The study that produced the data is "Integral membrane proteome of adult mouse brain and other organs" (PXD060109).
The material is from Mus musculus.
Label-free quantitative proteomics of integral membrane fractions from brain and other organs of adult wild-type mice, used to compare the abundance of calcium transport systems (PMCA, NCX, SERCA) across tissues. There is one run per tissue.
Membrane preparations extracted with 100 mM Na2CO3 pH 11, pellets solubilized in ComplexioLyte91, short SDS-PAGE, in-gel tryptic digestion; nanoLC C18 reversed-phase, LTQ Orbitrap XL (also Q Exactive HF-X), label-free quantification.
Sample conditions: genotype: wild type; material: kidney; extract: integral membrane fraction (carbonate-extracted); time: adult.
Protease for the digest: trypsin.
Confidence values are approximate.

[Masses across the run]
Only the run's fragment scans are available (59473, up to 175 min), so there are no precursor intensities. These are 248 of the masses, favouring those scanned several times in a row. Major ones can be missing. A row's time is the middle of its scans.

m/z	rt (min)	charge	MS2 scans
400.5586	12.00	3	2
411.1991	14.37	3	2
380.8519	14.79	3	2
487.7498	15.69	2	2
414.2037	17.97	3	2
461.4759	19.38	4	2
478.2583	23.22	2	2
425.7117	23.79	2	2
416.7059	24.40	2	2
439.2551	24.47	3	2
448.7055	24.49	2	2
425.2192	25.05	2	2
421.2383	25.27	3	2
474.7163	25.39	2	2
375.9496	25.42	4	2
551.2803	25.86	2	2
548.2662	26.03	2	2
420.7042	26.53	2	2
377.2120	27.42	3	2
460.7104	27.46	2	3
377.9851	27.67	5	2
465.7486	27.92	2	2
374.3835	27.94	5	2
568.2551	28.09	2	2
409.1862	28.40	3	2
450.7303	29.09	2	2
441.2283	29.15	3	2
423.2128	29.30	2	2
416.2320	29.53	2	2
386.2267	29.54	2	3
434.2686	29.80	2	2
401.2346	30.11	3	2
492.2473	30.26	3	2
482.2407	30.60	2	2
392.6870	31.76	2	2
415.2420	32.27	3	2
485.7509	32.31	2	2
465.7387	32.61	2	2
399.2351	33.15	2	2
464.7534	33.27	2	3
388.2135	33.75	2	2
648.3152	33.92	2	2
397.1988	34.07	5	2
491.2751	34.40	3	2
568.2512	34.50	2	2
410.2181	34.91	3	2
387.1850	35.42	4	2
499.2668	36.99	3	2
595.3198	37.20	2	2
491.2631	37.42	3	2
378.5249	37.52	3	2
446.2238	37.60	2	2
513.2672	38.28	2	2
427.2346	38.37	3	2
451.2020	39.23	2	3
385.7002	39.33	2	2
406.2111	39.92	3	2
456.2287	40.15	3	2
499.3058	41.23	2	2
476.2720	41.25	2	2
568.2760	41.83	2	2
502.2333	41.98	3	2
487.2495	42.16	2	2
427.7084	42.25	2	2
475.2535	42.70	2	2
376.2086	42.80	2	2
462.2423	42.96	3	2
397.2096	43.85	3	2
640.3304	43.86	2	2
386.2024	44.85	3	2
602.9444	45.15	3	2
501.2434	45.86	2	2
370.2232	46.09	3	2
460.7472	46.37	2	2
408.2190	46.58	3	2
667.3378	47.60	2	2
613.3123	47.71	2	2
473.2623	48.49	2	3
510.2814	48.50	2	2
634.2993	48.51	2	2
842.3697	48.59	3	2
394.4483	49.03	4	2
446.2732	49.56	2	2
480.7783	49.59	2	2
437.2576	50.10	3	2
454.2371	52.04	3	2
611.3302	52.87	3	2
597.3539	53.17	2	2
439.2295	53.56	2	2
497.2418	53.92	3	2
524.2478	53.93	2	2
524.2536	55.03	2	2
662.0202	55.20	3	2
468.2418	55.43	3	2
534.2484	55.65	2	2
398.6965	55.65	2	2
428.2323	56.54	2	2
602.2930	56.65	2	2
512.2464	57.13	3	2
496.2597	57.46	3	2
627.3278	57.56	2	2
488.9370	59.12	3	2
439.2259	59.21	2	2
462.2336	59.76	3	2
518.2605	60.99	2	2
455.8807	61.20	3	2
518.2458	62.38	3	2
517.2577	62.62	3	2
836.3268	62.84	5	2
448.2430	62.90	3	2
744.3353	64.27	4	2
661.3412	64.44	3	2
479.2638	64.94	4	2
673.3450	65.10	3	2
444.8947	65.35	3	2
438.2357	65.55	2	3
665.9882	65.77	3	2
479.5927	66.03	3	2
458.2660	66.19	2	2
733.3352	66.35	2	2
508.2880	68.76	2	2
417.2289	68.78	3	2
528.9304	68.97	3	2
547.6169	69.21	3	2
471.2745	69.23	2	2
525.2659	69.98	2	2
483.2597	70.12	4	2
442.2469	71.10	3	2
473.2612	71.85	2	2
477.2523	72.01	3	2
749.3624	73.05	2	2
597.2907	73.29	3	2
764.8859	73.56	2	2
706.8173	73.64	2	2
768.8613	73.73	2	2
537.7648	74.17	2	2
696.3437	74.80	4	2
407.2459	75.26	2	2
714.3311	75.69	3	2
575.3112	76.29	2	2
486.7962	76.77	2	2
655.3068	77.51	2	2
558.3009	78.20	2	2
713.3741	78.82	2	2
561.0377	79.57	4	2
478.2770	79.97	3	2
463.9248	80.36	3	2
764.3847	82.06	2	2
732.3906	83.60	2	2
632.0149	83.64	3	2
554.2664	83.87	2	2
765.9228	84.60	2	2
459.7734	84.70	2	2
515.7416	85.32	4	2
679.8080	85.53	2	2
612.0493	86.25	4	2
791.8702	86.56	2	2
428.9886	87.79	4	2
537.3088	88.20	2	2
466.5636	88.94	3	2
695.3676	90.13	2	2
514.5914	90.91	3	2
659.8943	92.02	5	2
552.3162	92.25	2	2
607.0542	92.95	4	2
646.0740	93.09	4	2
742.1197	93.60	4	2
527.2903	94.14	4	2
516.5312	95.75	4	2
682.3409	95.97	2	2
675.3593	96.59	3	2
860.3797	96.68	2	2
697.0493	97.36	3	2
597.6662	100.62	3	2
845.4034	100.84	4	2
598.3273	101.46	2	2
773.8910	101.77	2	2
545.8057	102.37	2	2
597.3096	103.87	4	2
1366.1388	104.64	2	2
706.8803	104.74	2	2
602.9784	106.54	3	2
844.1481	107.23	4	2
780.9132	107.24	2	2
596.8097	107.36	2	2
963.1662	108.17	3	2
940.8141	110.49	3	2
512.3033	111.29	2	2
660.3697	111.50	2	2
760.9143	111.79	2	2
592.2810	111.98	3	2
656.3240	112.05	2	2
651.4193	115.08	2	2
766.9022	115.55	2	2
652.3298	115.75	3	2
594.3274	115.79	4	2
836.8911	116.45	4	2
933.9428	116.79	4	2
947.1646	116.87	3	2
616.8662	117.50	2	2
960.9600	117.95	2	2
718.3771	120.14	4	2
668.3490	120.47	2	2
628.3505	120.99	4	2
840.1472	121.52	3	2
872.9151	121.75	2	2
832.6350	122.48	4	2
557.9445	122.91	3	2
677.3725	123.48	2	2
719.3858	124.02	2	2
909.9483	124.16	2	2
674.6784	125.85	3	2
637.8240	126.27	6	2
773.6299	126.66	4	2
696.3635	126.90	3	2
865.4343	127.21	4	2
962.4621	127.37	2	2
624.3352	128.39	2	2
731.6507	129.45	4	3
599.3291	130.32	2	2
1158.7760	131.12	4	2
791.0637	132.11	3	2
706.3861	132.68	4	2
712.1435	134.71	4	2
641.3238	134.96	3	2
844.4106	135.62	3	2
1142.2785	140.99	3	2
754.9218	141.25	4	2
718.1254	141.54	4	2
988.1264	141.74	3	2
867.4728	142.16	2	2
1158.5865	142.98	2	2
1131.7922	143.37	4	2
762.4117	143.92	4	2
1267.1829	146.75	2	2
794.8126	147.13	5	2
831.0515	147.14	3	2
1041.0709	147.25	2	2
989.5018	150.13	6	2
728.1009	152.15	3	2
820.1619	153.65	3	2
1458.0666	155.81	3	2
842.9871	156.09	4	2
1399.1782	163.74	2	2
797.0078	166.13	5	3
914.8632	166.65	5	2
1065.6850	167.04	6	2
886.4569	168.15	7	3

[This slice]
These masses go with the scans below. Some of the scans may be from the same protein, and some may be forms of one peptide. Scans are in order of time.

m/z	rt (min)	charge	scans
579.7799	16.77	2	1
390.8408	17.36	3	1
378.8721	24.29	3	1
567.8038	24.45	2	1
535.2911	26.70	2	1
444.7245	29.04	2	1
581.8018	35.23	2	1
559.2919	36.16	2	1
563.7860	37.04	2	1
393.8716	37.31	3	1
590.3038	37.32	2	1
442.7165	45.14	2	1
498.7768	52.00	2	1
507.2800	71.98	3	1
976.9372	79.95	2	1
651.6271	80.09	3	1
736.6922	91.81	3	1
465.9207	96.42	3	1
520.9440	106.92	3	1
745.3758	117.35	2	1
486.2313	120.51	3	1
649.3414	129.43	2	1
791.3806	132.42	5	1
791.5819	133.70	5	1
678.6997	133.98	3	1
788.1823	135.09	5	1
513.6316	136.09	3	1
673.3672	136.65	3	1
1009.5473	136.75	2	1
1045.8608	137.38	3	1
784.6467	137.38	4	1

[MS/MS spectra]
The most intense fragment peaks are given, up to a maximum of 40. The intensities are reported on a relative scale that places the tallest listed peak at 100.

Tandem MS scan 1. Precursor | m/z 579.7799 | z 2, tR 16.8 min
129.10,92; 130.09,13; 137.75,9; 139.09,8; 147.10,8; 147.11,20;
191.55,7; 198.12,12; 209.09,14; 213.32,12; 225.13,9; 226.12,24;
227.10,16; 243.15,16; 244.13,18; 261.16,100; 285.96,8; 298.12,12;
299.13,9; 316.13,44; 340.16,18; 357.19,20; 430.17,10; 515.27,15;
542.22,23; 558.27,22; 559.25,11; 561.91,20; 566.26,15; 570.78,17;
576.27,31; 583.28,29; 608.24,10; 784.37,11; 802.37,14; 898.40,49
Ion assignments: 147.11 = y1; 261.16 = y2; 576.27 = y4; 802.37 = y6; 243.15 = b2; 357.19 = b3; 583.28 = b5; 898.40 = b7; 129.10 = y1-H2O; 130.09 = y1-NH3; 244.13 = y2-NH3; 559.25 = y4-NH3; 784.37 = y6-H2O; 225.13 = b2-H2O; 226.12 = b2-NH3; 340.16 = b3-NH3; 566.26 = b5-NH3; 570.78 = p-H2O 2+; 209.09 = int PE-H2O; 227.10 = int PE; 316.13 = int PW[+31.9898]; 430.17 = int PW[+31.9898]N; 542.22 = int PEPW[+31.9898]
Likeliest peptide: KNNPEPW[+31.9898]NK
Conf.: 90%
Source protein: Cytochrome c oxidase subunit NDUFA4 (Ndufa4, Q62425)

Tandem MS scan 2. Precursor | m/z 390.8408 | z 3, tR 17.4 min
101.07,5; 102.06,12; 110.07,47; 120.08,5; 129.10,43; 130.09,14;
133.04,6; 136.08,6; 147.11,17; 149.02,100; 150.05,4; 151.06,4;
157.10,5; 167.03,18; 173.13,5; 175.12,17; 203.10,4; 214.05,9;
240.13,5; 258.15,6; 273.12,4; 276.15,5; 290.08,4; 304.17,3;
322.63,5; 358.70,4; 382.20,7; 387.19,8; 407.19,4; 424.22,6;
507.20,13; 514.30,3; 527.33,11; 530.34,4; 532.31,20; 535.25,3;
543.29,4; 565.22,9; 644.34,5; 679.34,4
Ion assignments: 147.11 = y1; 276.15 = y2; 203.10 = y3 2+; 565.22 = y4; 407.19 = b3; 535.25 = b4; 129.10 = y1-H2O; 130.09 = y1-NH3; 258.15 = y2-H2O; 387.19 = y3-H2O; 101.07 = Q immonium; 102.06 = E immonium; 133.04 = C(cam) immonium; 136.08 = Y immonium
Likeliest peptide: KYDQAC[+57.0215]EEK
Conf.: 99%
Source protein: Uveal autoantigen with coiled-coil domains and ankyrin repeats (Uaca, Q8CGB3)

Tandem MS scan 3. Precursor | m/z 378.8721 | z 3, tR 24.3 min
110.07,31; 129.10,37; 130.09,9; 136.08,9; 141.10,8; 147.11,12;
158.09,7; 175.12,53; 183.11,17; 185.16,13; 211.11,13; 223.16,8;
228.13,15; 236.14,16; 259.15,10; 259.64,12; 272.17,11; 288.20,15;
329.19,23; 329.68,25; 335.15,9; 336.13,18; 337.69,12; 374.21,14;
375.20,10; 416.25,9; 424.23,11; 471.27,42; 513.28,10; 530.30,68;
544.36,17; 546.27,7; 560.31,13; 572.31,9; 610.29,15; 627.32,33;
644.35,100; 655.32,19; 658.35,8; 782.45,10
Ion assignments: 175.12 = y1; 374.21 = y3; 471.27 = y4; 236.14 = y4 2+; 572.31 = y5; 782.45 = y7; 158.09 = y1-NH3; 335.15 = b3-H2O; 336.13 = b3-NH3; 546.27 = b5-NH3; 110.07 = H immonium
Likeliest peptide: QSHPLTPAQR
Conf.: 99%
Source protein: UDP-glucuronosyltransferase 3A1 (Ugt3a1, Q3UP75)

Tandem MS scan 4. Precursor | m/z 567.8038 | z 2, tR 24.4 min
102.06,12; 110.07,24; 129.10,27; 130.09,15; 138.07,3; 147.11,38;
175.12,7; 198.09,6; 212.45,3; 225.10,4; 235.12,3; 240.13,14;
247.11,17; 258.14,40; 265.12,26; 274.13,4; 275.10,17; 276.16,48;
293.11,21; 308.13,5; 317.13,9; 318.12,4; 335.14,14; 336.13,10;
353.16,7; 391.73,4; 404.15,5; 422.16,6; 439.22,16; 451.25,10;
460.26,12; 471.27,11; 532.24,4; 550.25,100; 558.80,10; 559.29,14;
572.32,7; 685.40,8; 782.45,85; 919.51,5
The same neutral mass as scan 3, at another charge and at about the same time. Recurring here: scan 3's y1, y4, y5 and y7.
Ion assignments: 175.12 = y1; 471.27 = y4; 572.32 = y5; 685.40 = y6; 782.45 = y7; 391.73 = y7 2+; 919.51 = y8; 460.26 = y8 2+; 353.16 = b3; 451.25 = y8-H2O 2+; 198.09 = b2-H2O; 335.14 = b3-H2O; 336.13 = b3-NH3; 558.80 = p-H2O 2+; 559.29 = p-NH3 2+; 110.07 = H immonium
Likeliest peptide: QSHPLTPAQR
Conf.: 99%
Source protein: UDP-glucuronosyltransferase 3A1 (Ugt3a1, Q3UP75)

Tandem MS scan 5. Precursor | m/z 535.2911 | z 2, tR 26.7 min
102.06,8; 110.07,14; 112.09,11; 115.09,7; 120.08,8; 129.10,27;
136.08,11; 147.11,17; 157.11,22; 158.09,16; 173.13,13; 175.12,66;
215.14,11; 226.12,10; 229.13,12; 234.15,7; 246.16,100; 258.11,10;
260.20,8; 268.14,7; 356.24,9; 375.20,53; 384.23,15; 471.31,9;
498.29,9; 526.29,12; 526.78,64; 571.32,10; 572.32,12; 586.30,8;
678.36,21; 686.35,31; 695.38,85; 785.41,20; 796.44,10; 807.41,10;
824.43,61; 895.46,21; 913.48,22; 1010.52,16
Ion assignments: 175.12 = y1; 246.16 = y2; 375.20 = y3; 686.35 = y6; 785.41 = y7; 913.48 = y8; 384.23 = b3; 695.38 = b6; 824.43 = b7; 895.46 = b8; 157.11 = y1-H2O; 158.09 = y1-NH3; 229.13 = y2-NH3; 268.14 = b2-NH3; 678.36 = b6-NH3; 356.24 = a3; 526.29 = p-H2O 2+; 526.78 = p-NH3 2+; 102.06 = E immonium; 112.09 = R-NH3 immonium
Likeliest peptide: RQVPVDEAR
Conf.: 99%
Source protein: Ras-related protein Ral-B (Ralb, Q9JIW9)

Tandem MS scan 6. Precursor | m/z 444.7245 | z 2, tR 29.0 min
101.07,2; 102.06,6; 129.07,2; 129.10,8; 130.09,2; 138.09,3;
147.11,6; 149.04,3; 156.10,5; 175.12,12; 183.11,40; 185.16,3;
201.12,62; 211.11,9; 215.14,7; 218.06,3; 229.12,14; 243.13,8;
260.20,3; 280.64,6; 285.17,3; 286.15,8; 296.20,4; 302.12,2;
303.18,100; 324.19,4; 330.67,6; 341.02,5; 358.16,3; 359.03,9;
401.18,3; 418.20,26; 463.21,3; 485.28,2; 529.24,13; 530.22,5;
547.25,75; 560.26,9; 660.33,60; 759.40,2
Ion assignments: 175.12 = y1; 303.18 = y2; 418.20 = y3; 547.25 = y4; 660.33 = y5; 330.67 = y5 2+; 759.40 = y6; 229.12 = b2; 285.17 = y2-H2O; 286.15 = y2-NH3; 401.18 = y3-NH3; 529.24 = y4-H2O; 530.22 = y4-NH3; 211.11 = b2-H2O; 324.19 = b3-H2O; 102.06 = a1; 201.12 = a2; 215.14 = int IE-CO; 243.13 = int IE; 358.16 = int IED; 101.07 = Q immonium
Likeliest peptide: EVIEDQR
Conf.: 98%
Source protein: UDP-glucuronosyltransferase 3A1 (Ugt3a1, Q3UP75)

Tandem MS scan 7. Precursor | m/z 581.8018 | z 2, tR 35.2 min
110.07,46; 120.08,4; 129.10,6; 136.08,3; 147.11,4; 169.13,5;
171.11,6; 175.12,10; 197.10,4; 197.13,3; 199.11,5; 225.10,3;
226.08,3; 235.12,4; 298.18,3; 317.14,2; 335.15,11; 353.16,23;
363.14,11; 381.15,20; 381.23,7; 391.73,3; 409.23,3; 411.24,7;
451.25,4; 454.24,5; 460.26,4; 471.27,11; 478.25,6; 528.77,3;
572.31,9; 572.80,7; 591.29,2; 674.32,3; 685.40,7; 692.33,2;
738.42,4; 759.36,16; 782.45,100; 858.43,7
Relative to scan 3, this peptide measures about 27.99 Da heavier. The peaks in common include scan 3's y1, y4, y5 and y7.
Ion assignments: 175.12 = y1; 471.27 = y4; 572.31 = y5; 685.40 = y6; 782.45 = y7; 391.73 = y7 2+; 460.26 = y8 2+; 381.15 = b3; 591.29 = b5; 692.33 = b6; 454.24 = y4-NH3; 451.25 = y8-H2O 2+; 226.08 = b2-H2O; 363.14 = b3-H2O; 674.32 = b6-H2O; 353.16 = a3; 572.80 = p-H2O 2+; 171.11 = int TP-CO; 197.10 = int SH-CO; 199.11 = int TP; 225.10 = int SH; 235.12 = int HP; 110.07 = H immonium
Likeliest peptide: [+27.9949]-QSHPLTPAQR
Conf.: 85%
Not ruled out: anything else (15%)
Source protein: UDP-glucuronosyltransferase 3A1 (Ugt3a1, Q3UP75)

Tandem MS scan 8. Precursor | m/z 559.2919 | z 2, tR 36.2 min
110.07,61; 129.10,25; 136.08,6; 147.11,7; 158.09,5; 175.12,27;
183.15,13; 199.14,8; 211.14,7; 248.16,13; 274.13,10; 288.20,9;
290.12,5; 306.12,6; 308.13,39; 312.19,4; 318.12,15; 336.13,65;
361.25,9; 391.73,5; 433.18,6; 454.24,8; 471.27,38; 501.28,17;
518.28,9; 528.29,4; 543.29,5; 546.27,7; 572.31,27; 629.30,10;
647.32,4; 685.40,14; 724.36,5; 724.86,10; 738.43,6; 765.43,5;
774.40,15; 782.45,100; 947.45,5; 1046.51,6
Relative to scan 4, this peptide measures about 17.02 Da lighter. Recurring here: scan 4's y1, y4, y5, y6, y7 and y7 2+. Shifted by that mass: scan 4's b3 to 336.13.
Ion assignments: 175.12 = y1; 471.27 = y4; 572.31 = y5; 685.40 = y6; 782.45 = y7; 391.73 = y7 2+; 336.13 = b3; 433.18 = b4; 546.27 = b5; 647.32 = b6; 158.09 = y1-NH3; 454.24 = y4-NH3; 765.43 = y7-NH3; 318.12 = b3-H2O; 629.30 = b6-H2O; 308.13 = a3; 518.28 = a5; 183.15 = int PL-CO; 211.14 = int PL; 312.19 = int PLT; 110.07 = H immonium
Likeliest peptide: [-17.0265]-QSHPLTPAQR
Conf.: 99%
Source protein: UDP-glucuronosyltransferase 3A1 (Ugt3a1, Q3UP75)

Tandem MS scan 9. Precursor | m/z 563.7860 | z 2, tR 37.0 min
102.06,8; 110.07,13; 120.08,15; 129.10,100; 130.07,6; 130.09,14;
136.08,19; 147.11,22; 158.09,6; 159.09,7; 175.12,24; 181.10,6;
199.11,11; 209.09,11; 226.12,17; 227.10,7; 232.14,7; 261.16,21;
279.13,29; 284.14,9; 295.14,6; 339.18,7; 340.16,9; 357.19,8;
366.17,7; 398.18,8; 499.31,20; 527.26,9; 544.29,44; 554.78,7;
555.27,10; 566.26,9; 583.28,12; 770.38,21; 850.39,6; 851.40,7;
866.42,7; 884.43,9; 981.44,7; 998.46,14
Against scan 1, this peptide measures about 31.99 Da lighter. Shared peaks include scan 1's b3, b5, y1 and y2. Moved by the same mass: that scan's b7 to 866.42, y4 to 544.29, y6 to 770.38.
Ion assignments: 147.11 = y1; 261.16 = y2; 544.29 = y4; 770.38 = y6; 884.43 = y7; 998.46 = y8; 357.19 = b3; 583.28 = b5; 866.42 = b7; 129.10 = y1-H2O; 130.09 = y1-NH3; 527.26 = y4-NH3; 981.44 = y8-NH3; 226.12 = b2-NH3; 339.18 = b3-H2O; 340.16 = b3-NH3; 566.26 = b5-NH3; 554.78 = p-H2O 2+; 555.27 = p-NH3 2+; 199.11 = int PE-CO; 209.09 = int PE-H2O; 227.10 = int PE; 284.14 = int PW; 398.18 = int PWN; 102.06 = E immonium; 159.09 = W immonium
Likeliest peptide: KNNPEPWNK
Conf.: 99%
Source protein: Cytochrome c oxidase subunit NDUFA4 (Ndufa4, Q62425)

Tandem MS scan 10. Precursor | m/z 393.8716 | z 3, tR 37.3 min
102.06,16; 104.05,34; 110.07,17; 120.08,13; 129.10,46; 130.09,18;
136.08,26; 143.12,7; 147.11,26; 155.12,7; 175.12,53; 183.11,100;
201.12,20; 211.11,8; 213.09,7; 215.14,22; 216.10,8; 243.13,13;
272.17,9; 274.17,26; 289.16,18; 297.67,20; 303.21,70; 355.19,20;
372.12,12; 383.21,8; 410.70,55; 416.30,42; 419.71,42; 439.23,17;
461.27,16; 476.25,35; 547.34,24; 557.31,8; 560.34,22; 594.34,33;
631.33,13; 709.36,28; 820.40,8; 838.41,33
Against scan 6, the neutral mass is about 291.16 Da heavier. Moved by the same mass, divided by the ion's charge: that scan's y2 to 594.34 (y4 here), y3 to 709.36 (y5 here), y4 to 838.41 (y6 here), y5 2+ to 476.25 (y7 2+ here).
Ion assignments: 147.11 = y1; 594.34 = y4; 297.67 = y4 2+; 709.36 = y5; 355.19 = y5 2+; 838.41 = y6; 419.71 = y6 2+; 476.25 = y7 2+; 129.10 = y1-H2O; 130.09 = y1-NH3; 289.16 = y4-NH3 2+; 820.40 = y6-H2O; 410.70 = y6-H2O 2+; 211.11 = b2-H2O; 102.06 = a1; 201.12 = a2; 215.14 = int IE-CO; 243.13 = int IE; 136.08 = Y immonium
Likeliest peptide: EVIEDQRYK
Conf.: 99%
Source protein: UDP-glucuronosyltransferase 3A1 (Ugt3a1, Q3UP75)

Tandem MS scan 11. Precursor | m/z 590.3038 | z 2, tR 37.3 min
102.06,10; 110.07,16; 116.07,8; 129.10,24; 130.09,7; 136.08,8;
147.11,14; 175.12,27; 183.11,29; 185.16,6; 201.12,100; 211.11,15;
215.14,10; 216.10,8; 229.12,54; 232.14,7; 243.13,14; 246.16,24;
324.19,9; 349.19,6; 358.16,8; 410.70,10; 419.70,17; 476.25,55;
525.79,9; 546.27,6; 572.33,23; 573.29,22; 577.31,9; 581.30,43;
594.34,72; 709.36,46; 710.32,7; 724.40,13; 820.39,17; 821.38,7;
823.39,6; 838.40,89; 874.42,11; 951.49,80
Same neutral mass as scan 10, at another charge and at about the same time. Shared peaks include scan 10's y1, y4, y5, y6, y6 2+ and y7 2+.
Ion assignments: 147.11 = y1; 594.34 = y4; 709.36 = y5; 838.40 = y6; 419.70 = y6 2+; 951.49 = y7; 476.25 = y7 2+; 525.79 = y8 2+; 229.12 = b2; 129.10 = y1-H2O; 130.09 = y1-NH3; 577.31 = y4-NH3; 820.39 = y6-H2O; 821.38 = y6-NH3; 410.70 = y6-H2O 2+; 211.11 = b2-H2O; 324.19 = b3-H2O; 102.06 = a1; 201.12 = a2; 581.30 = p-H2O 2+; 215.14 = int IE-CO; 243.13 = int IE; 358.16 = int IED; 136.08 = Y immonium
Likeliest peptide: EVIEDQRYK
Conf.: 99%
Source protein: UDP-glucuronosyltransferase 3A1 (Ugt3a1, Q3UP75)

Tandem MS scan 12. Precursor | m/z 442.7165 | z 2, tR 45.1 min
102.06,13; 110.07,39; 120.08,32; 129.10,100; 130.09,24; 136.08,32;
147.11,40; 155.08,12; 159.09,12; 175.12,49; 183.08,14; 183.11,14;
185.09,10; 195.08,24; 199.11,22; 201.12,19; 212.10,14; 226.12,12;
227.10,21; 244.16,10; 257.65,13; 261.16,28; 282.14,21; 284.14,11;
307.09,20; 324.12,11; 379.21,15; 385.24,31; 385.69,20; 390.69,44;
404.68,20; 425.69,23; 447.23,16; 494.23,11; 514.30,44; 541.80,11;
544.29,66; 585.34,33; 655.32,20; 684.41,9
Relative to scan 9, this peptide measures about 242.14 Da lighter. Recurring here: scan 9's y1, y2 and y4.
Ion assignments: 147.11 = y1; 261.16 = y2; 447.23 = y3; 544.29 = y4; 385.69 = y6 2+; 212.10 = b2; 129.10 = y1-H2O; 130.09 = y1-NH3; 655.32 = y5-H2O; 195.08 = b2-NH3; 324.12 = b3-NH3; 102.06 = E immonium; 159.09 = W immonium
Likeliest peptide: NPEPWNK
Conf.: 99%
Source protein: Cytochrome c oxidase subunit NDUFA4 (Ndufa4, Q62425)

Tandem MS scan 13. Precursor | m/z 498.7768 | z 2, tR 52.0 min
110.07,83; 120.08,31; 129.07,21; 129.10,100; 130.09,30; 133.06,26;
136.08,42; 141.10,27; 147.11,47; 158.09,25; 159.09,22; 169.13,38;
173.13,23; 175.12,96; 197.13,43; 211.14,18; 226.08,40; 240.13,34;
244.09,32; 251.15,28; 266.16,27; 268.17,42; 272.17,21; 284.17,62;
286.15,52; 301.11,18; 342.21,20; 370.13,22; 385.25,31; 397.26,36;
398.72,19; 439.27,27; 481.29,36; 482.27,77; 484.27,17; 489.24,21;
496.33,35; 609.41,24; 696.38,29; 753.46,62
Ion assignments: 147.11 = y1; 284.17 = y2; 397.26 = y3; 496.33 = y4; 609.41 = y5; 753.46 = y7; 244.09 = b2; 301.11 = b3; 129.10 = y1-H2O; 130.09 = y1-NH3; 266.16 = y2-H2O; 226.08 = b2-H2O; 370.13 = b4-H2O; 110.07 = H immonium
Likeliest peptide: [+27.9949]-SQGSLVLHK
Conf.: 90%
Source protein: Ras-related protein Ral-B (Ralb, Q9JIW9)

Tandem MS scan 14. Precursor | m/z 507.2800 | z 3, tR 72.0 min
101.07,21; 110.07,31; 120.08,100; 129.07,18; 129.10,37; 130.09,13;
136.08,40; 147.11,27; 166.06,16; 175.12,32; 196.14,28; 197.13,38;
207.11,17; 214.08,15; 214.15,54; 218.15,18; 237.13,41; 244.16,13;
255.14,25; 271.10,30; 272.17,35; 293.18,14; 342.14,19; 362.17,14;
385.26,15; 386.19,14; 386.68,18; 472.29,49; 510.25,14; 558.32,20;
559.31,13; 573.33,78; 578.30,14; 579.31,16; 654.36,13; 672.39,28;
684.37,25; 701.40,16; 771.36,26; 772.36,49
Ion assignments: 175.12 = y1; 272.17 = y2; 385.26 = y3; 472.29 = y4; 573.33 = y5; 701.40 = y6; 255.14 = y2-NH3; 684.37 = y6-NH3; 101.07 = Q immonium; 136.08 = Y immonium
Likeliest peptide: KPMLYSVQTSLPR
Conf.: 75%
Not ruled out: anything else (25%)

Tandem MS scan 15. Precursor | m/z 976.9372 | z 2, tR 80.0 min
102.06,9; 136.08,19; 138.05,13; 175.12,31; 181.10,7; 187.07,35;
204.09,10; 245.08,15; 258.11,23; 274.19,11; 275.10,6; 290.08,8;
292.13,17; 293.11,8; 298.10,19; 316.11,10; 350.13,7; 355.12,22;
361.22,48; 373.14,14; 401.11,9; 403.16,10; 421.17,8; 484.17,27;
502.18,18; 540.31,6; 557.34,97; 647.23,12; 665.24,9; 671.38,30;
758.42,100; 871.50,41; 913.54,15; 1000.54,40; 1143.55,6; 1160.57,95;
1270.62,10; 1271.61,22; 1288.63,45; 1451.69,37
Ion assignments: 175.12 = y1; 274.19 = y2; 361.22 = y3; 557.34 = y5; 671.38 = y6; 758.42 = y7; 871.50 = y8; 1000.54 = y9; 1160.57 = y10; 1288.63 = y11; 1451.69 = y12; 245.08 = b2; 316.11 = b3; 373.14 = b4; 502.18 = b5; 665.24 = b6; 540.31 = y5-NH3; 1143.55 = y10-NH3; 1270.62 = y11-H2O; 1271.61 = y11-NH3; 298.10 = b3-H2O; 355.12 = b4-H2O; 484.17 = b5-H2O; 647.23 = b6-H2O; 102.06 = a1; 187.07 = int DA; 258.11 = int AGE; 275.10 = int EY-H2O; 290.08 = int C[+57.0215]E; 292.13 = int YQ; 293.11 = int EY; 350.13 = int GEY; 403.16 = int EYQ-H2O; 421.17 = int EYQ; 136.08 = Y immonium
Likeliest peptide: EDAGEYQC[+57.0215]EISNPVSVR
Conf.: 99%
Source protein: Cell adhesion molecule CEACAM1 (Ceacam1, P31809)

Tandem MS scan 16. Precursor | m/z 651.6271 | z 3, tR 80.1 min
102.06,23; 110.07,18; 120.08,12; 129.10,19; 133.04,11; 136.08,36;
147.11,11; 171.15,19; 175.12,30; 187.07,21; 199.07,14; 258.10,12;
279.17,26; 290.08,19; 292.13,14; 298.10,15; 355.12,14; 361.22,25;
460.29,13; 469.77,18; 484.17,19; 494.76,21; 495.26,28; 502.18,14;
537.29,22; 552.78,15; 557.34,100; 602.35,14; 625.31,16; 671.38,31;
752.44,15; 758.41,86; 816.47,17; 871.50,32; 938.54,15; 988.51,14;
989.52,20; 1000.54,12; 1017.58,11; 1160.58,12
The same neutral mass as scan 15, in a different charge state and at about the same time. The peaks in common include that scan's y1, y3, y5, y6, y7, y8, y9 and y10.
Ion assignments: 175.12 = y1; 361.22 = y3; 460.29 = y4; 557.34 = y5; 279.17 = y5 2+; 671.38 = y6; 758.41 = y7; 871.50 = y8; 1000.54 = y9; 1160.58 = y10; 502.18 = b5; 298.10 = b3-H2O; 355.12 = b4-H2O; 484.17 = b5-H2O; 102.06 = a1; 187.07 = int DA; 290.08 = int C[+57.0215]E; 292.13 = int YQ; 133.04 = C(cam) immonium; 136.08 = Y immonium
Likeliest peptide: EDAGEYQC[+57.0215]EISNPVSVR
Conf.: 99%
Source protein: Cell adhesion molecule CEACAM1 (Ceacam1, P31809)

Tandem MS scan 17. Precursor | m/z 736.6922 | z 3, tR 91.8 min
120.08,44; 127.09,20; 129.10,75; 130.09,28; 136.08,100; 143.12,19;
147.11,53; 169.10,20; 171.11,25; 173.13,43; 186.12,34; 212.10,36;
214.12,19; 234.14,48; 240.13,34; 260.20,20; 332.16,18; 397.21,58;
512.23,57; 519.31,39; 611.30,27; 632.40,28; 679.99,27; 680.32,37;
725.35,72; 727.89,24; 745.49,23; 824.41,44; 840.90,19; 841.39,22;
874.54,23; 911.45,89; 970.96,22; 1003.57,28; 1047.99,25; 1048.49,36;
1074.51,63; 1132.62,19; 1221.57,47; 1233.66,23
Ion assignments: 147.11 = y1; 234.14 = y2; 397.21 = y3; 512.23 = y4; 611.30 = y5; 725.35 = y6; 824.41 = y7; 911.45 = y8; 1074.51 = y9; 1221.57 = y10; 970.96 = y15 2+; 679.99 = y16 3+; 1047.99 = y17 2+; 171.11 = b2; 129.10 = y1-H2O; 130.09 = y1-NH3; 840.90 = y13-NH3 2+; 143.12 = a2; 186.12 = int VN-CO; 212.10 = int PN; 214.12 = int VN; 120.08 = F immonium; 136.08 = Y immonium; 680.32 = y16 3+ 13C; 1048.49 = y17 2+ 13C
Likeliest peptide: LGPNEQYK[+57.0215]FYSVNVDYSK
Conf.: 55%
Not ruled out: LGPNE[+57.0215]QYKFYSVNVDYSK (15%); anything else (30%)
Source protein: Cytochrome c oxidase subunit NDUFA4 (Ndufa4, Q62425), if the peptide is right

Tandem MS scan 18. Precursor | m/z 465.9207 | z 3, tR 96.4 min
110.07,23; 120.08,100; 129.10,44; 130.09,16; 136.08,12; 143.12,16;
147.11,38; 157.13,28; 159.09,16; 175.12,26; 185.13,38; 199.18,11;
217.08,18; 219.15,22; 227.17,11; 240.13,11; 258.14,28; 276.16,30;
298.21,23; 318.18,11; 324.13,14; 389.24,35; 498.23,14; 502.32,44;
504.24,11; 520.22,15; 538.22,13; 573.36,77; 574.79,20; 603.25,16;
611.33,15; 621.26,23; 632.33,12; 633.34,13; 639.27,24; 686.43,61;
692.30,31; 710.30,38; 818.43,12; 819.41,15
Ion assignments: 147.11 = y1; 276.16 = y2; 389.24 = y3; 502.32 = y4; 573.36 = y5; 686.43 = y6; 324.13 = b3; 538.22 = b5; 639.27 = b6; 710.30 = b7; 129.10 = y1-H2O; 130.09 = y1-NH3; 258.14 = y2-H2O; 520.22 = b5-H2O; 621.26 = b6-H2O; 692.30 = b7-H2O; 157.13 = int AL-CO; 185.13 = int AL; 199.18 = int LL-CO; 217.08 = int DT; 227.17 = int LL; 298.21 = int LAL; 110.07 = H immonium
Likeliest peptide: EGHVDTALALLEK
Conf.: 99%
Source protein: Ankyrin-1 (Ank1, Q02357)

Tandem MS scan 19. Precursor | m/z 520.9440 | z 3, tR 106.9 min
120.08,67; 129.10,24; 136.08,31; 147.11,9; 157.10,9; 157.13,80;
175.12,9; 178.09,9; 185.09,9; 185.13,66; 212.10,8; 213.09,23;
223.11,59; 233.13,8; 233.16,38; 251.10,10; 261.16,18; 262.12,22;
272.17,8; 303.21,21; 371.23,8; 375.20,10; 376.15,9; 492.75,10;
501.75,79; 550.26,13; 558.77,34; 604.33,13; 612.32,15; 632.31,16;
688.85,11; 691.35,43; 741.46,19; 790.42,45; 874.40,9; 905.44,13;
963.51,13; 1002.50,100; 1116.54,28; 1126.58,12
Ion assignments: 147.11 = y1; 303.21 = y2; 604.33 = y4; 691.35 = y5; 790.42 = y6; 905.44 = y7; 1002.50 = y8; 501.75 = y8 2+; 1116.54 = y9; 558.77 = y9 2+; 632.31 = y10 2+; 688.85 = y11 2+; 185.13 = b2; 129.10 = y1-H2O; 492.75 = y8-H2O 2+; 550.26 = y9-NH3 2+; 157.13 = a2; 185.09 = int PD-CO; 212.10 = int NP; 213.09 = int PD; 233.16 = int LF-CO; 261.16 = int LF; 262.12 = int FN; 375.20 = int LFN; 120.08 = F immonium
Likeliest peptide: LALFNPDVSWDRK
Conf.: 99%
Source protein: Cytochrome c oxidase subunit NDUFA4 (Ndufa4, Q62425)

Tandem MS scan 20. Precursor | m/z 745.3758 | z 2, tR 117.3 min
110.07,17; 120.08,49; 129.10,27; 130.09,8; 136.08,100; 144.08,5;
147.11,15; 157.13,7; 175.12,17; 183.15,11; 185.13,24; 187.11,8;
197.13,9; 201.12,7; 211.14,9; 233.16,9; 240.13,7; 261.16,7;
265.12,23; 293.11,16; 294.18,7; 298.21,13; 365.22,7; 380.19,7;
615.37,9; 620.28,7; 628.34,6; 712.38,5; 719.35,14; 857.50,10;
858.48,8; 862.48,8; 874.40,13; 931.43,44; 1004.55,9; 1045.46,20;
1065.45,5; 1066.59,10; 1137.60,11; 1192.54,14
Ion assignments: none made
Likeliest peptide: not identified

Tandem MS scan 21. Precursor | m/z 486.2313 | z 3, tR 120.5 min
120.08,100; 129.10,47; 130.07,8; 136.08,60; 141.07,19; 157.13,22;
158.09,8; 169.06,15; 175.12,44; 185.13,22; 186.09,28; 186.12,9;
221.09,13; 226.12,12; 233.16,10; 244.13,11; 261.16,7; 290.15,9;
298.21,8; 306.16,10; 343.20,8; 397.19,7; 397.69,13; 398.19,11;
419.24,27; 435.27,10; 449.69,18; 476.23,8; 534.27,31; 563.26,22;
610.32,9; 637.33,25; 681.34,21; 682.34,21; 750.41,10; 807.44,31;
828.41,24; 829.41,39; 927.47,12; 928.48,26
Ion assignments: 175.12 = y1; 290.15 = y2; 476.23 = y3; 563.26 = y4; 449.69 = y7 2+; 185.13 = b2; 298.21 = b3; 158.09 = y1-NH3; 157.13 = a2; 120.08 = F immonium
Likeliest peptide: LALFNPDVSWDR plus an aluminium ion in place of three protons (+23.958 Da), site not determined
Conf.: 90%
Source protein: Cytochrome c oxidase subunit NDUFA4 (Ndufa4, Q62425)

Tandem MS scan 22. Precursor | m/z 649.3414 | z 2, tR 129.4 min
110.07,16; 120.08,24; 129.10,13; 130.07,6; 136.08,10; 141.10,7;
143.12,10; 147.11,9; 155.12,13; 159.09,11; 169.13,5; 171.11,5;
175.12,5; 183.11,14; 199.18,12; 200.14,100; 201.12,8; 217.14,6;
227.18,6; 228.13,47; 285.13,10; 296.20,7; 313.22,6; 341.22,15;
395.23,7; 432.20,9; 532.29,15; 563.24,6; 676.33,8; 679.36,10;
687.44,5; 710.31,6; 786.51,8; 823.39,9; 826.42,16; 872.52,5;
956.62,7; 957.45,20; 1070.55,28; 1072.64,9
Ion assignments: 147.11 = y1; 395.23 = y3; 532.29 = y4; 679.36 = y5; 826.42 = y6; 1070.55 = y8; 228.13 = b2; 341.22 = b3; 129.10 = y1-H2O; 200.14 = a2; 313.22 = a3; 199.18 = int IL-CO; 227.18 = int IL; 432.20 = int FFH; 563.24 = int MFFH; 110.07 = H immonium; 120.08 = F immonium
Likeliest peptide: NILMFFHFTK
Conf.: 99%
Source protein: UDP-glucuronosyltransferase 3A1 (Ugt3a1, Q3UP75)

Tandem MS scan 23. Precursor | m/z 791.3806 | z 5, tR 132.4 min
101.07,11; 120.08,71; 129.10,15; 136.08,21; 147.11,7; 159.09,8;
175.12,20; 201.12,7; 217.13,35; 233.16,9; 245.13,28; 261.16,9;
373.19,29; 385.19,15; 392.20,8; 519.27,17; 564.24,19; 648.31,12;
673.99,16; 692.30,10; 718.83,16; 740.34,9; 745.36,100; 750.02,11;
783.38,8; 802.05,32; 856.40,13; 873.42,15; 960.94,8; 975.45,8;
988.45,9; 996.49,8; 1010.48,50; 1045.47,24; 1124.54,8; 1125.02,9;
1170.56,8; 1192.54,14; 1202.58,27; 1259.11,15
Ion assignments: 175.12 = y1; 519.27 = y4; 648.31 = y5; 745.36 = y6; 373.19 = y6 2+; 873.42 = y7; 988.45 = y8; 1045.47 = y9; 1192.54 = y10; 718.83 = y12 2+; 261.16 = b2; 960.94 = b18 2+; 1010.48 = b19 2+; 673.99 = b19 3+; 750.02 = b21 3+; 1202.58 = b23 2+; 802.05 = b23 3+; 1259.11 = b24 2+; 856.40 = y7-NH3; 233.16 = a2; 201.12 = int VT; 217.13 = int PF-CO; 245.13 = int PF; 385.19 = int GVPM; 392.20 = int PFF; 564.24 = int PFFGD; 101.07 = Q immonium; 120.08 = F immonium
Likeliest peptide: LFVTHGGMNSVM[+15.9949]EAVHHGVPMVGIPFFGDQPENMVR
Conf.: 50%
Not ruled out: LFVTHGGM[+15.9949]NSVMEAVHHGVPMVGIPFFGDQPENMVR (40%)
Source protein: UDP-glucuronosyltransferase 3A1 (Ugt3a1, Q3UP75)

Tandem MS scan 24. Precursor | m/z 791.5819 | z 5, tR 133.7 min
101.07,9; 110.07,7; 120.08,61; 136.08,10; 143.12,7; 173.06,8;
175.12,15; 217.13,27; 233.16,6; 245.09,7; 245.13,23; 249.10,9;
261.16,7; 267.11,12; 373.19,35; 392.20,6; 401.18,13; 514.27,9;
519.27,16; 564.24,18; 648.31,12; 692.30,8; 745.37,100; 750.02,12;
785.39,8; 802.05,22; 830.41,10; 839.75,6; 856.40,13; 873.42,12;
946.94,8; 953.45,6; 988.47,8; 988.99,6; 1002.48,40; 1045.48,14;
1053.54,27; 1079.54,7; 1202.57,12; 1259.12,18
Ion assignments: 175.12 = y1; 519.27 = y4; 648.31 = y5; 745.37 = y6; 373.19 = y6 2+; 873.42 = y7; 1045.48 = y9; 261.16 = b2; 1002.48 = b19 2+; 750.02 = b21 3+; 1202.57 = b23 2+; 802.05 = b23 3+; 1259.12 = b24 2+; 839.75 = b24 3+; 856.40 = y7-NH3; 233.16 = a2; 173.06 = int GD; 217.13 = int PF-CO; 245.09 = int PM[+15.9949]; 245.13 = int PF; 392.20 = int PFF; 401.18 = int GVPM[+15.9949]; 514.27 = int PM[+15.9949]VGI; 564.24 = int PFFGD; 692.30 = int PFFGDQ; 101.07 = Q immonium; 110.07 = H immonium; 120.08 = F immonium
Likeliest peptide: LFVTHGGMNSVMEAVHHGVPM[+15.9949]VGIPFFGDQPENMVR at M+1
Conf.: 65%
Not ruled out: LFVTHGGMNSVMEAVHHGVP[+15.9949]MVGIPFFGDQPENMVR at M+1 (15%); anything else (20%)
Source protein: UDP-glucuronosyltransferase 3A1 (Ugt3a1, Q3UP75)

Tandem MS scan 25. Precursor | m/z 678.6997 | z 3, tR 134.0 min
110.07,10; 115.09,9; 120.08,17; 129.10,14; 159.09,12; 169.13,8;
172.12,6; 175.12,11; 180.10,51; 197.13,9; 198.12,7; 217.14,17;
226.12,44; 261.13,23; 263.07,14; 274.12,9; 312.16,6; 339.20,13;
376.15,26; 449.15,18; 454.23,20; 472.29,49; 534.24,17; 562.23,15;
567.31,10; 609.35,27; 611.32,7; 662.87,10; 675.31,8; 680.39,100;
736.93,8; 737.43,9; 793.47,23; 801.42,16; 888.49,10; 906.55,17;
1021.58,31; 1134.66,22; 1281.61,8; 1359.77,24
Ion assignments: 175.12 = y1; 472.29 = y4; 609.35 = y5; 680.39 = y6; 793.47 = y7; 906.55 = y8; 1021.58 = y9; 1134.66 = y10; 1359.77 = y12; 736.93 = y13 2+; 261.13 = b2; 376.15 = b3; 562.23 = b4; 675.31 = b5; 197.13 = b2-CH4SO; 312.16 = b3-CH4SO; 611.32 = b5-CH4SO; 534.24 = a4; 198.12 = int PQ-CO; 226.12 = int PQ; 263.07 = int M[+15.9949]D; 339.20 = int LPQ; 449.15 = int M[+15.9949]DW; 454.23 = int PQID; 567.31 = int PQIDL; 110.07 = H immonium; 159.09 = W immonium; 737.43 = y13 2+ 13C
Likeliest peptide: IM[+15.9949]DWLPQIDLLAHPSIR
Conf.: 99%
Source protein: UDP-glucuronosyltransferase 3A1 (Ugt3a1, Q3UP75)

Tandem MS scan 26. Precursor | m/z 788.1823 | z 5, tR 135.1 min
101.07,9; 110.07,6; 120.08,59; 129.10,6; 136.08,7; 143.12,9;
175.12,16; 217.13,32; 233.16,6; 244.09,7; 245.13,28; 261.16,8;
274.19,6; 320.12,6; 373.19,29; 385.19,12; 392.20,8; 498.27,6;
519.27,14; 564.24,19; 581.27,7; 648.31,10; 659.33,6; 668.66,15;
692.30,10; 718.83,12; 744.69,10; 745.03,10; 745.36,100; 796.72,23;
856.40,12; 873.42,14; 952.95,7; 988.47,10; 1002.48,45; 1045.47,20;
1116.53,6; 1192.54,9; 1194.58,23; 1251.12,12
Ion assignments: 175.12 = y1; 274.19 = y2; 519.27 = y4; 648.31 = y5; 745.36 = y6; 373.19 = y6 2+; 873.42 = y7; 1045.47 = y9; 1192.54 = y10; 718.83 = y12 2+; 261.16 = b2; 952.95 = b18 2+; 1002.48 = b19 2+; 668.66 = b19 3+; 1116.53 = b21 2+; 744.69 = b21 3+; 1194.58 = b23 2+; 796.72 = b23 3+; 1251.12 = b24 2+; 856.40 = y7-NH3; 233.16 = a2; 217.13 = int PF-CO; 244.09 = int DQ; 245.13 = int PF; 320.12 = int FGD; 385.19 = int GVPM; 392.20 = int PFF; 498.27 = int PMVGI; 564.24 = int PFFGD; 692.30 = int PFFGDQ; 101.07 = Q immonium; 110.07 = H immonium; 120.08 = F immonium
Likeliest peptide: LFVTHGGMNSVMEAVHHGVPMVGIPFFGDQPENMVR
Conf.: 90%
Source protein: UDP-glucuronosyltransferase 3A1 (Ugt3a1, Q3UP75)

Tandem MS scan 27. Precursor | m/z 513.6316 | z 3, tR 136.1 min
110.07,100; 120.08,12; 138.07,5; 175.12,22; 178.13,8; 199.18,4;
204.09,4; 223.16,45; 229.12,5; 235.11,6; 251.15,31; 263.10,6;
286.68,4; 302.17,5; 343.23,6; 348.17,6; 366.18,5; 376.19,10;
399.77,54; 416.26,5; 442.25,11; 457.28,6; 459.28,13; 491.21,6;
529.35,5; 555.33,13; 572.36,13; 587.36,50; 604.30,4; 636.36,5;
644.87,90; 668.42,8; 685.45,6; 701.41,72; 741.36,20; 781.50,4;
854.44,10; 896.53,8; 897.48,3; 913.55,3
Ion assignments: 175.12 = y1; 416.26 = y4; 572.36 = y5; 286.68 = y5 2+; 685.45 = y6; 343.23 = y6 2+; 399.77 = y7 2+; 741.36 = b7; 854.44 = b8; 555.33 = y5-NH3; 668.42 = y6-NH3; 781.50 = y7-NH3
Likeliest peptide: [+27.9949]-SSGPVERLLRALGR
Conf.: 30%
Not ruled out: anything else (70%)
Source protein: Tensin-2 (Tns2, Q8CGB6), if the peptide is right

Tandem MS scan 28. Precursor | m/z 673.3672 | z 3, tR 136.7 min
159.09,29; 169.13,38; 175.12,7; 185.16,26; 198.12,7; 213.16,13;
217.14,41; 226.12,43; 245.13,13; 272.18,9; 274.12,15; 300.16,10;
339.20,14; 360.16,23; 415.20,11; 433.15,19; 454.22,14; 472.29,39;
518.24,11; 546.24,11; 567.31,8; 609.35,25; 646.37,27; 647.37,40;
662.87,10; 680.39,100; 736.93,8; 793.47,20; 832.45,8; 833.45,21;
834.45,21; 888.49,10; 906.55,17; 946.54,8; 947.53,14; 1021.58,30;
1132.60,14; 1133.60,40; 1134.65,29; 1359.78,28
Relative to scan 25, this peptide measures about 16.00 Da lighter. Recurring here: that scan's y5, y6, y7, y8, y9, y10, y12 and y13 2+. Moved by the same mass: scan 25's b2 to 245.13, b3 to 360.16, b4 to 546.24.
Ion assignments: 175.12 = y1; 472.29 = y4; 609.35 = y5; 680.39 = y6; 793.47 = y7; 906.55 = y8; 1021.58 = y9; 1134.65 = y10; 1359.78 = y12; 736.93 = y13 2+; 245.13 = b2; 360.16 = b3; 546.24 = b4; 217.14 = a2; 518.24 = a4; 198.12 = int PQ-CO; 226.12 = int PQ; 339.20 = int LPQ; 415.20 = int DWL; 433.15 = int MDW; 567.31 = int PQIDL; 159.09 = W immonium
Likeliest peptide: IMDWLPQIDLLAHPSIR
Conf.: 99%
Source protein: UDP-glucuronosyltransferase 3A1 (Ugt3a1, Q3UP75)

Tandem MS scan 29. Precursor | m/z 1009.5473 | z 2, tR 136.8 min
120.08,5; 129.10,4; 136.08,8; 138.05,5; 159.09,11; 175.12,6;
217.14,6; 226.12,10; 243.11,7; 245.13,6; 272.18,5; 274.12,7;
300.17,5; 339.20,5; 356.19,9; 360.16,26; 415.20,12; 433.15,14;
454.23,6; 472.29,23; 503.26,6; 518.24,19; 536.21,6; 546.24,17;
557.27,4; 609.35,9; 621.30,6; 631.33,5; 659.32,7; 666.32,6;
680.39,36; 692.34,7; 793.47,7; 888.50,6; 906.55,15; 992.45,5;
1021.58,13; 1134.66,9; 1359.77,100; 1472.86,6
Same neutral mass as scan 28, at another charge and at about the same time. Shared peaks include that scan's y4, y5, y6, y7, y8, y9, y10 and y12.
Ion assignments: 175.12 = y1; 472.29 = y4; 609.35 = y5; 680.39 = y6; 793.47 = y7; 906.55 = y8; 1021.58 = y9; 1134.66 = y10; 1359.77 = y12; 1472.86 = y13; 245.13 = b2; 360.16 = b3; 546.24 = b4; 659.32 = b5; 217.14 = a2; 518.24 = a4; 631.33 = a5; 226.12 = int PQ; 272.18 = int WL-CO; 300.17 = int WL; 339.20 = int LPQ; 415.20 = int DWL; 433.15 = int MDW; 454.23 = int PQID; 159.09 = W immonium
Likeliest peptide: IMDWLPQIDLLAHPSIR
Conf.: 99%
Source protein: UDP-glucuronosyltransferase 3A1 (Ugt3a1, Q3UP75)

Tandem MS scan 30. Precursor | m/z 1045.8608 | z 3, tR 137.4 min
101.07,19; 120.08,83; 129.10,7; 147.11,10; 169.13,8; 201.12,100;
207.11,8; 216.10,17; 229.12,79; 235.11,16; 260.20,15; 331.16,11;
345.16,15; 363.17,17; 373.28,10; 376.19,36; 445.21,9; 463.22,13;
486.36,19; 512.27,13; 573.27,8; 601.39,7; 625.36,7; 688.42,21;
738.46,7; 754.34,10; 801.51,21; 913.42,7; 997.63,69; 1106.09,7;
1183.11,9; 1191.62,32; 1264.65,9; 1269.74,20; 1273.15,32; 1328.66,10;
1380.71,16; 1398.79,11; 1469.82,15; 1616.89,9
Ion assignments: 147.11 = y1; 260.20 = y2; 373.28 = y3; 486.36 = y4; 601.39 = y5; 688.42 = y6; 801.51 = y7; 997.63 = y9; 1269.74 = y12; 1398.79 = y13; 1469.82 = y14; 1616.89 = y15; 1106.09 = y20 2+; 1191.62 = y22 2+; 1273.15 = y23 2+; 1380.71 = y25 2+; 229.12 = b2; 376.19 = b3; 463.22 = b4; 754.34 = b6; 129.10 = y1-H2O; 1183.11 = y22-NH3 2+; 1328.66 = y24-NH3 2+; 445.21 = b4-H2O; 573.27 = b5-H2O; 201.12 = a2; 207.11 = int FS-CO; 216.10 = int SQ; 235.11 = int FS; 345.16 = int FSQ-H2O; 363.17 = int FSQ; 512.27 = int PVLSD; 625.36 = int PVLSDL; 101.07 = Q immonium; 120.08 = F immonium
Likeliest peptide: DIFSQYGNTVQEHFAEGSQPVLSDLLLK
Conf.: 99%
Source protein: UDP-glucuronosyltransferase 3A1 (Ugt3a1, Q3UP75)

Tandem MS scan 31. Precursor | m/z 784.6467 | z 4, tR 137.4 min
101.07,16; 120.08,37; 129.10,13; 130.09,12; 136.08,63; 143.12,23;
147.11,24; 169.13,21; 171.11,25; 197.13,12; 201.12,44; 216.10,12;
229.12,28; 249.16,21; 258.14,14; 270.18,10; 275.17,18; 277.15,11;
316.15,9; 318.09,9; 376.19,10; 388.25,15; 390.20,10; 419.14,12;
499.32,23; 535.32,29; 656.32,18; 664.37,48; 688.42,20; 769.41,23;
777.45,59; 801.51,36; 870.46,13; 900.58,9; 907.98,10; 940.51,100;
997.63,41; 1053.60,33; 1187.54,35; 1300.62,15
The same neutral mass as scan 30, at another charge and at about the same time. The peaks in common include that scan's b2, b3, y1, y6, y7 and y9.
Ion assignments: 147.11 = y1; 688.42 = y6; 801.51 = y7; 900.58 = y8; 997.63 = y9; 499.32 = y9 2+; 229.12 = b2; 376.19 = b3; 129.10 = y1-H2O; 130.09 = y1-NH3; 201.12 = a2; 316.15 = int LSD; 101.07 = Q immonium; 120.08 = F immonium; 136.08 = Y immonium
Likeliest peptide: DIFSQYGNTVQEHFAEGSQPVLSDLLLK
Conf.: 90%
Source protein: UDP-glucuronosyltransferase 3A1 (Ugt3a1, Q3UP75)
Likely interfering peptide: AVVGEEALTSDDLLYLEFLQK, 3+, precursor 785.08. Ions: 171.11 = b2; 270.18 = b3; 275.17 = y2; 388.25 = y3; 535.32 = y4; 656.32 = b7; 664.37 = y5; 769.41 = b8; 777.45 = y6; 870.46 = b9; 940.51 = y7; 1053.60 = y8; 1187.54 = b12; 1300.62 = b13

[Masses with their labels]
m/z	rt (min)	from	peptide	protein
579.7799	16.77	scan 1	KNNPEPW[+31.9898]NK	Ndufa4
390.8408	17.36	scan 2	KYDQAC[+57.0215]EEK	Uaca
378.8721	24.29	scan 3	QSHPLTPAQR	Ugt3a1
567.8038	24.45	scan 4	QSHPLTPAQR	Ugt3a1
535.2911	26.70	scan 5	RQVPVDEAR	Ralb
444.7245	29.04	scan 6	EVIEDQR	Ugt3a1
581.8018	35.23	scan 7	[+27.9949]-QSHPLTPAQR	Ugt3a1
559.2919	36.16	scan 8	[-17.0265]-QSHPLTPAQR	Ugt3a1
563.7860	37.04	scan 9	KNNPEPWNK	Ndufa4
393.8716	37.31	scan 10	EVIEDQRYK	Ugt3a1
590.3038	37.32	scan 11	EVIEDQRYK	Ugt3a1
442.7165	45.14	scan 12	NPEPWNK	Ndufa4
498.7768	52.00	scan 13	[+27.9949]-SQGSLVLHK	Ralb
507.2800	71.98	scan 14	KPMLYSVQTSLPR (uncertain)	-
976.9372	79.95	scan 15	EDAGEYQC[+57.0215]EISNPVSVR	Ceacam1
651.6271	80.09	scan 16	EDAGEYQC[+57.0215]EISNPVSVR	Ceacam1
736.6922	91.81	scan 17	LGPNEQYK[+57.0215]FYSVNVDYSK (uncertain)	Ndufa4, if the peptide is right
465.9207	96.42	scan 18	EGHVDTALALLEK	Ank1
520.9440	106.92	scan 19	LALFNPDVSWDRK	Ndufa4
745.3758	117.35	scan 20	unknown	-
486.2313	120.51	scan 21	LALFNPDVSWDR with an aluminium ion in place of three protons (+23.958 Da) (unlocalised)	Ndufa4
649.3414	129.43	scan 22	NILMFFHFTK	Ugt3a1
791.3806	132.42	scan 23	LFVTHGGMNSVM[+15.9949]EAVHHGVPMVGIPFFGDQPENMVR (site uncertain)	Ugt3a1
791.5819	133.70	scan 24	LFVTHGGMNSVMEAVHHGVPM[+15.9949]VGIPFFGDQPENMVR at M+1 (site uncertain)	Ugt3a1
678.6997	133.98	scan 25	IM[+15.9949]DWLPQIDLLAHPSIR	Ugt3a1
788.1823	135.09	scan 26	LFVTHGGMNSVMEAVHHGVPMVGIPFFGDQPENMVR	Ugt3a1
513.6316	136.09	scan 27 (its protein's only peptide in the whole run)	[+27.9949]-SSGPVERLLRALGR (only a guess)	Tns2, if the peptide is right (rests on one peptide)
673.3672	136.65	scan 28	IMDWLPQIDLLAHPSIR	Ugt3a1
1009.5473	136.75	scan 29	IMDWLPQIDLLAHPSIR	Ugt3a1
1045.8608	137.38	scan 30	DIFSQYGNTVQEHFAEGSQPVLSDLLLK	Ugt3a1
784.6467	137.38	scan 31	DIFSQYGNTVQEHFAEGSQPVLSDLLLK	Ugt3a1

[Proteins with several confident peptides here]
- Scans 1, 9, 12, 19 and 21: 4 peptides of Cytochrome c oxidase subunit NDUFA4 (Ndufa4, Q62425). These scans cover residues 36-56 of its 82 residues. Scan 17 may belong here too.
- Scans 3, 4, 6, 7, 8, 10, 11, 22, 23, 24, 25, 26, 28, 29, 30 and 31: 7 peptides of UDP-glucuronosyltransferase 3A1 (Ugt3a1, Q3UP75). These scans cover residues 203-212, 216-243, 348-400, 426-434 and 445-454 of its 523 residues.
- Scans 5 and 13: 2 peptides of Ras-related protein Ral-B (Ralb, Q9JIW9). These scans cover residues 8-16 and 136-144 of its 206 residues.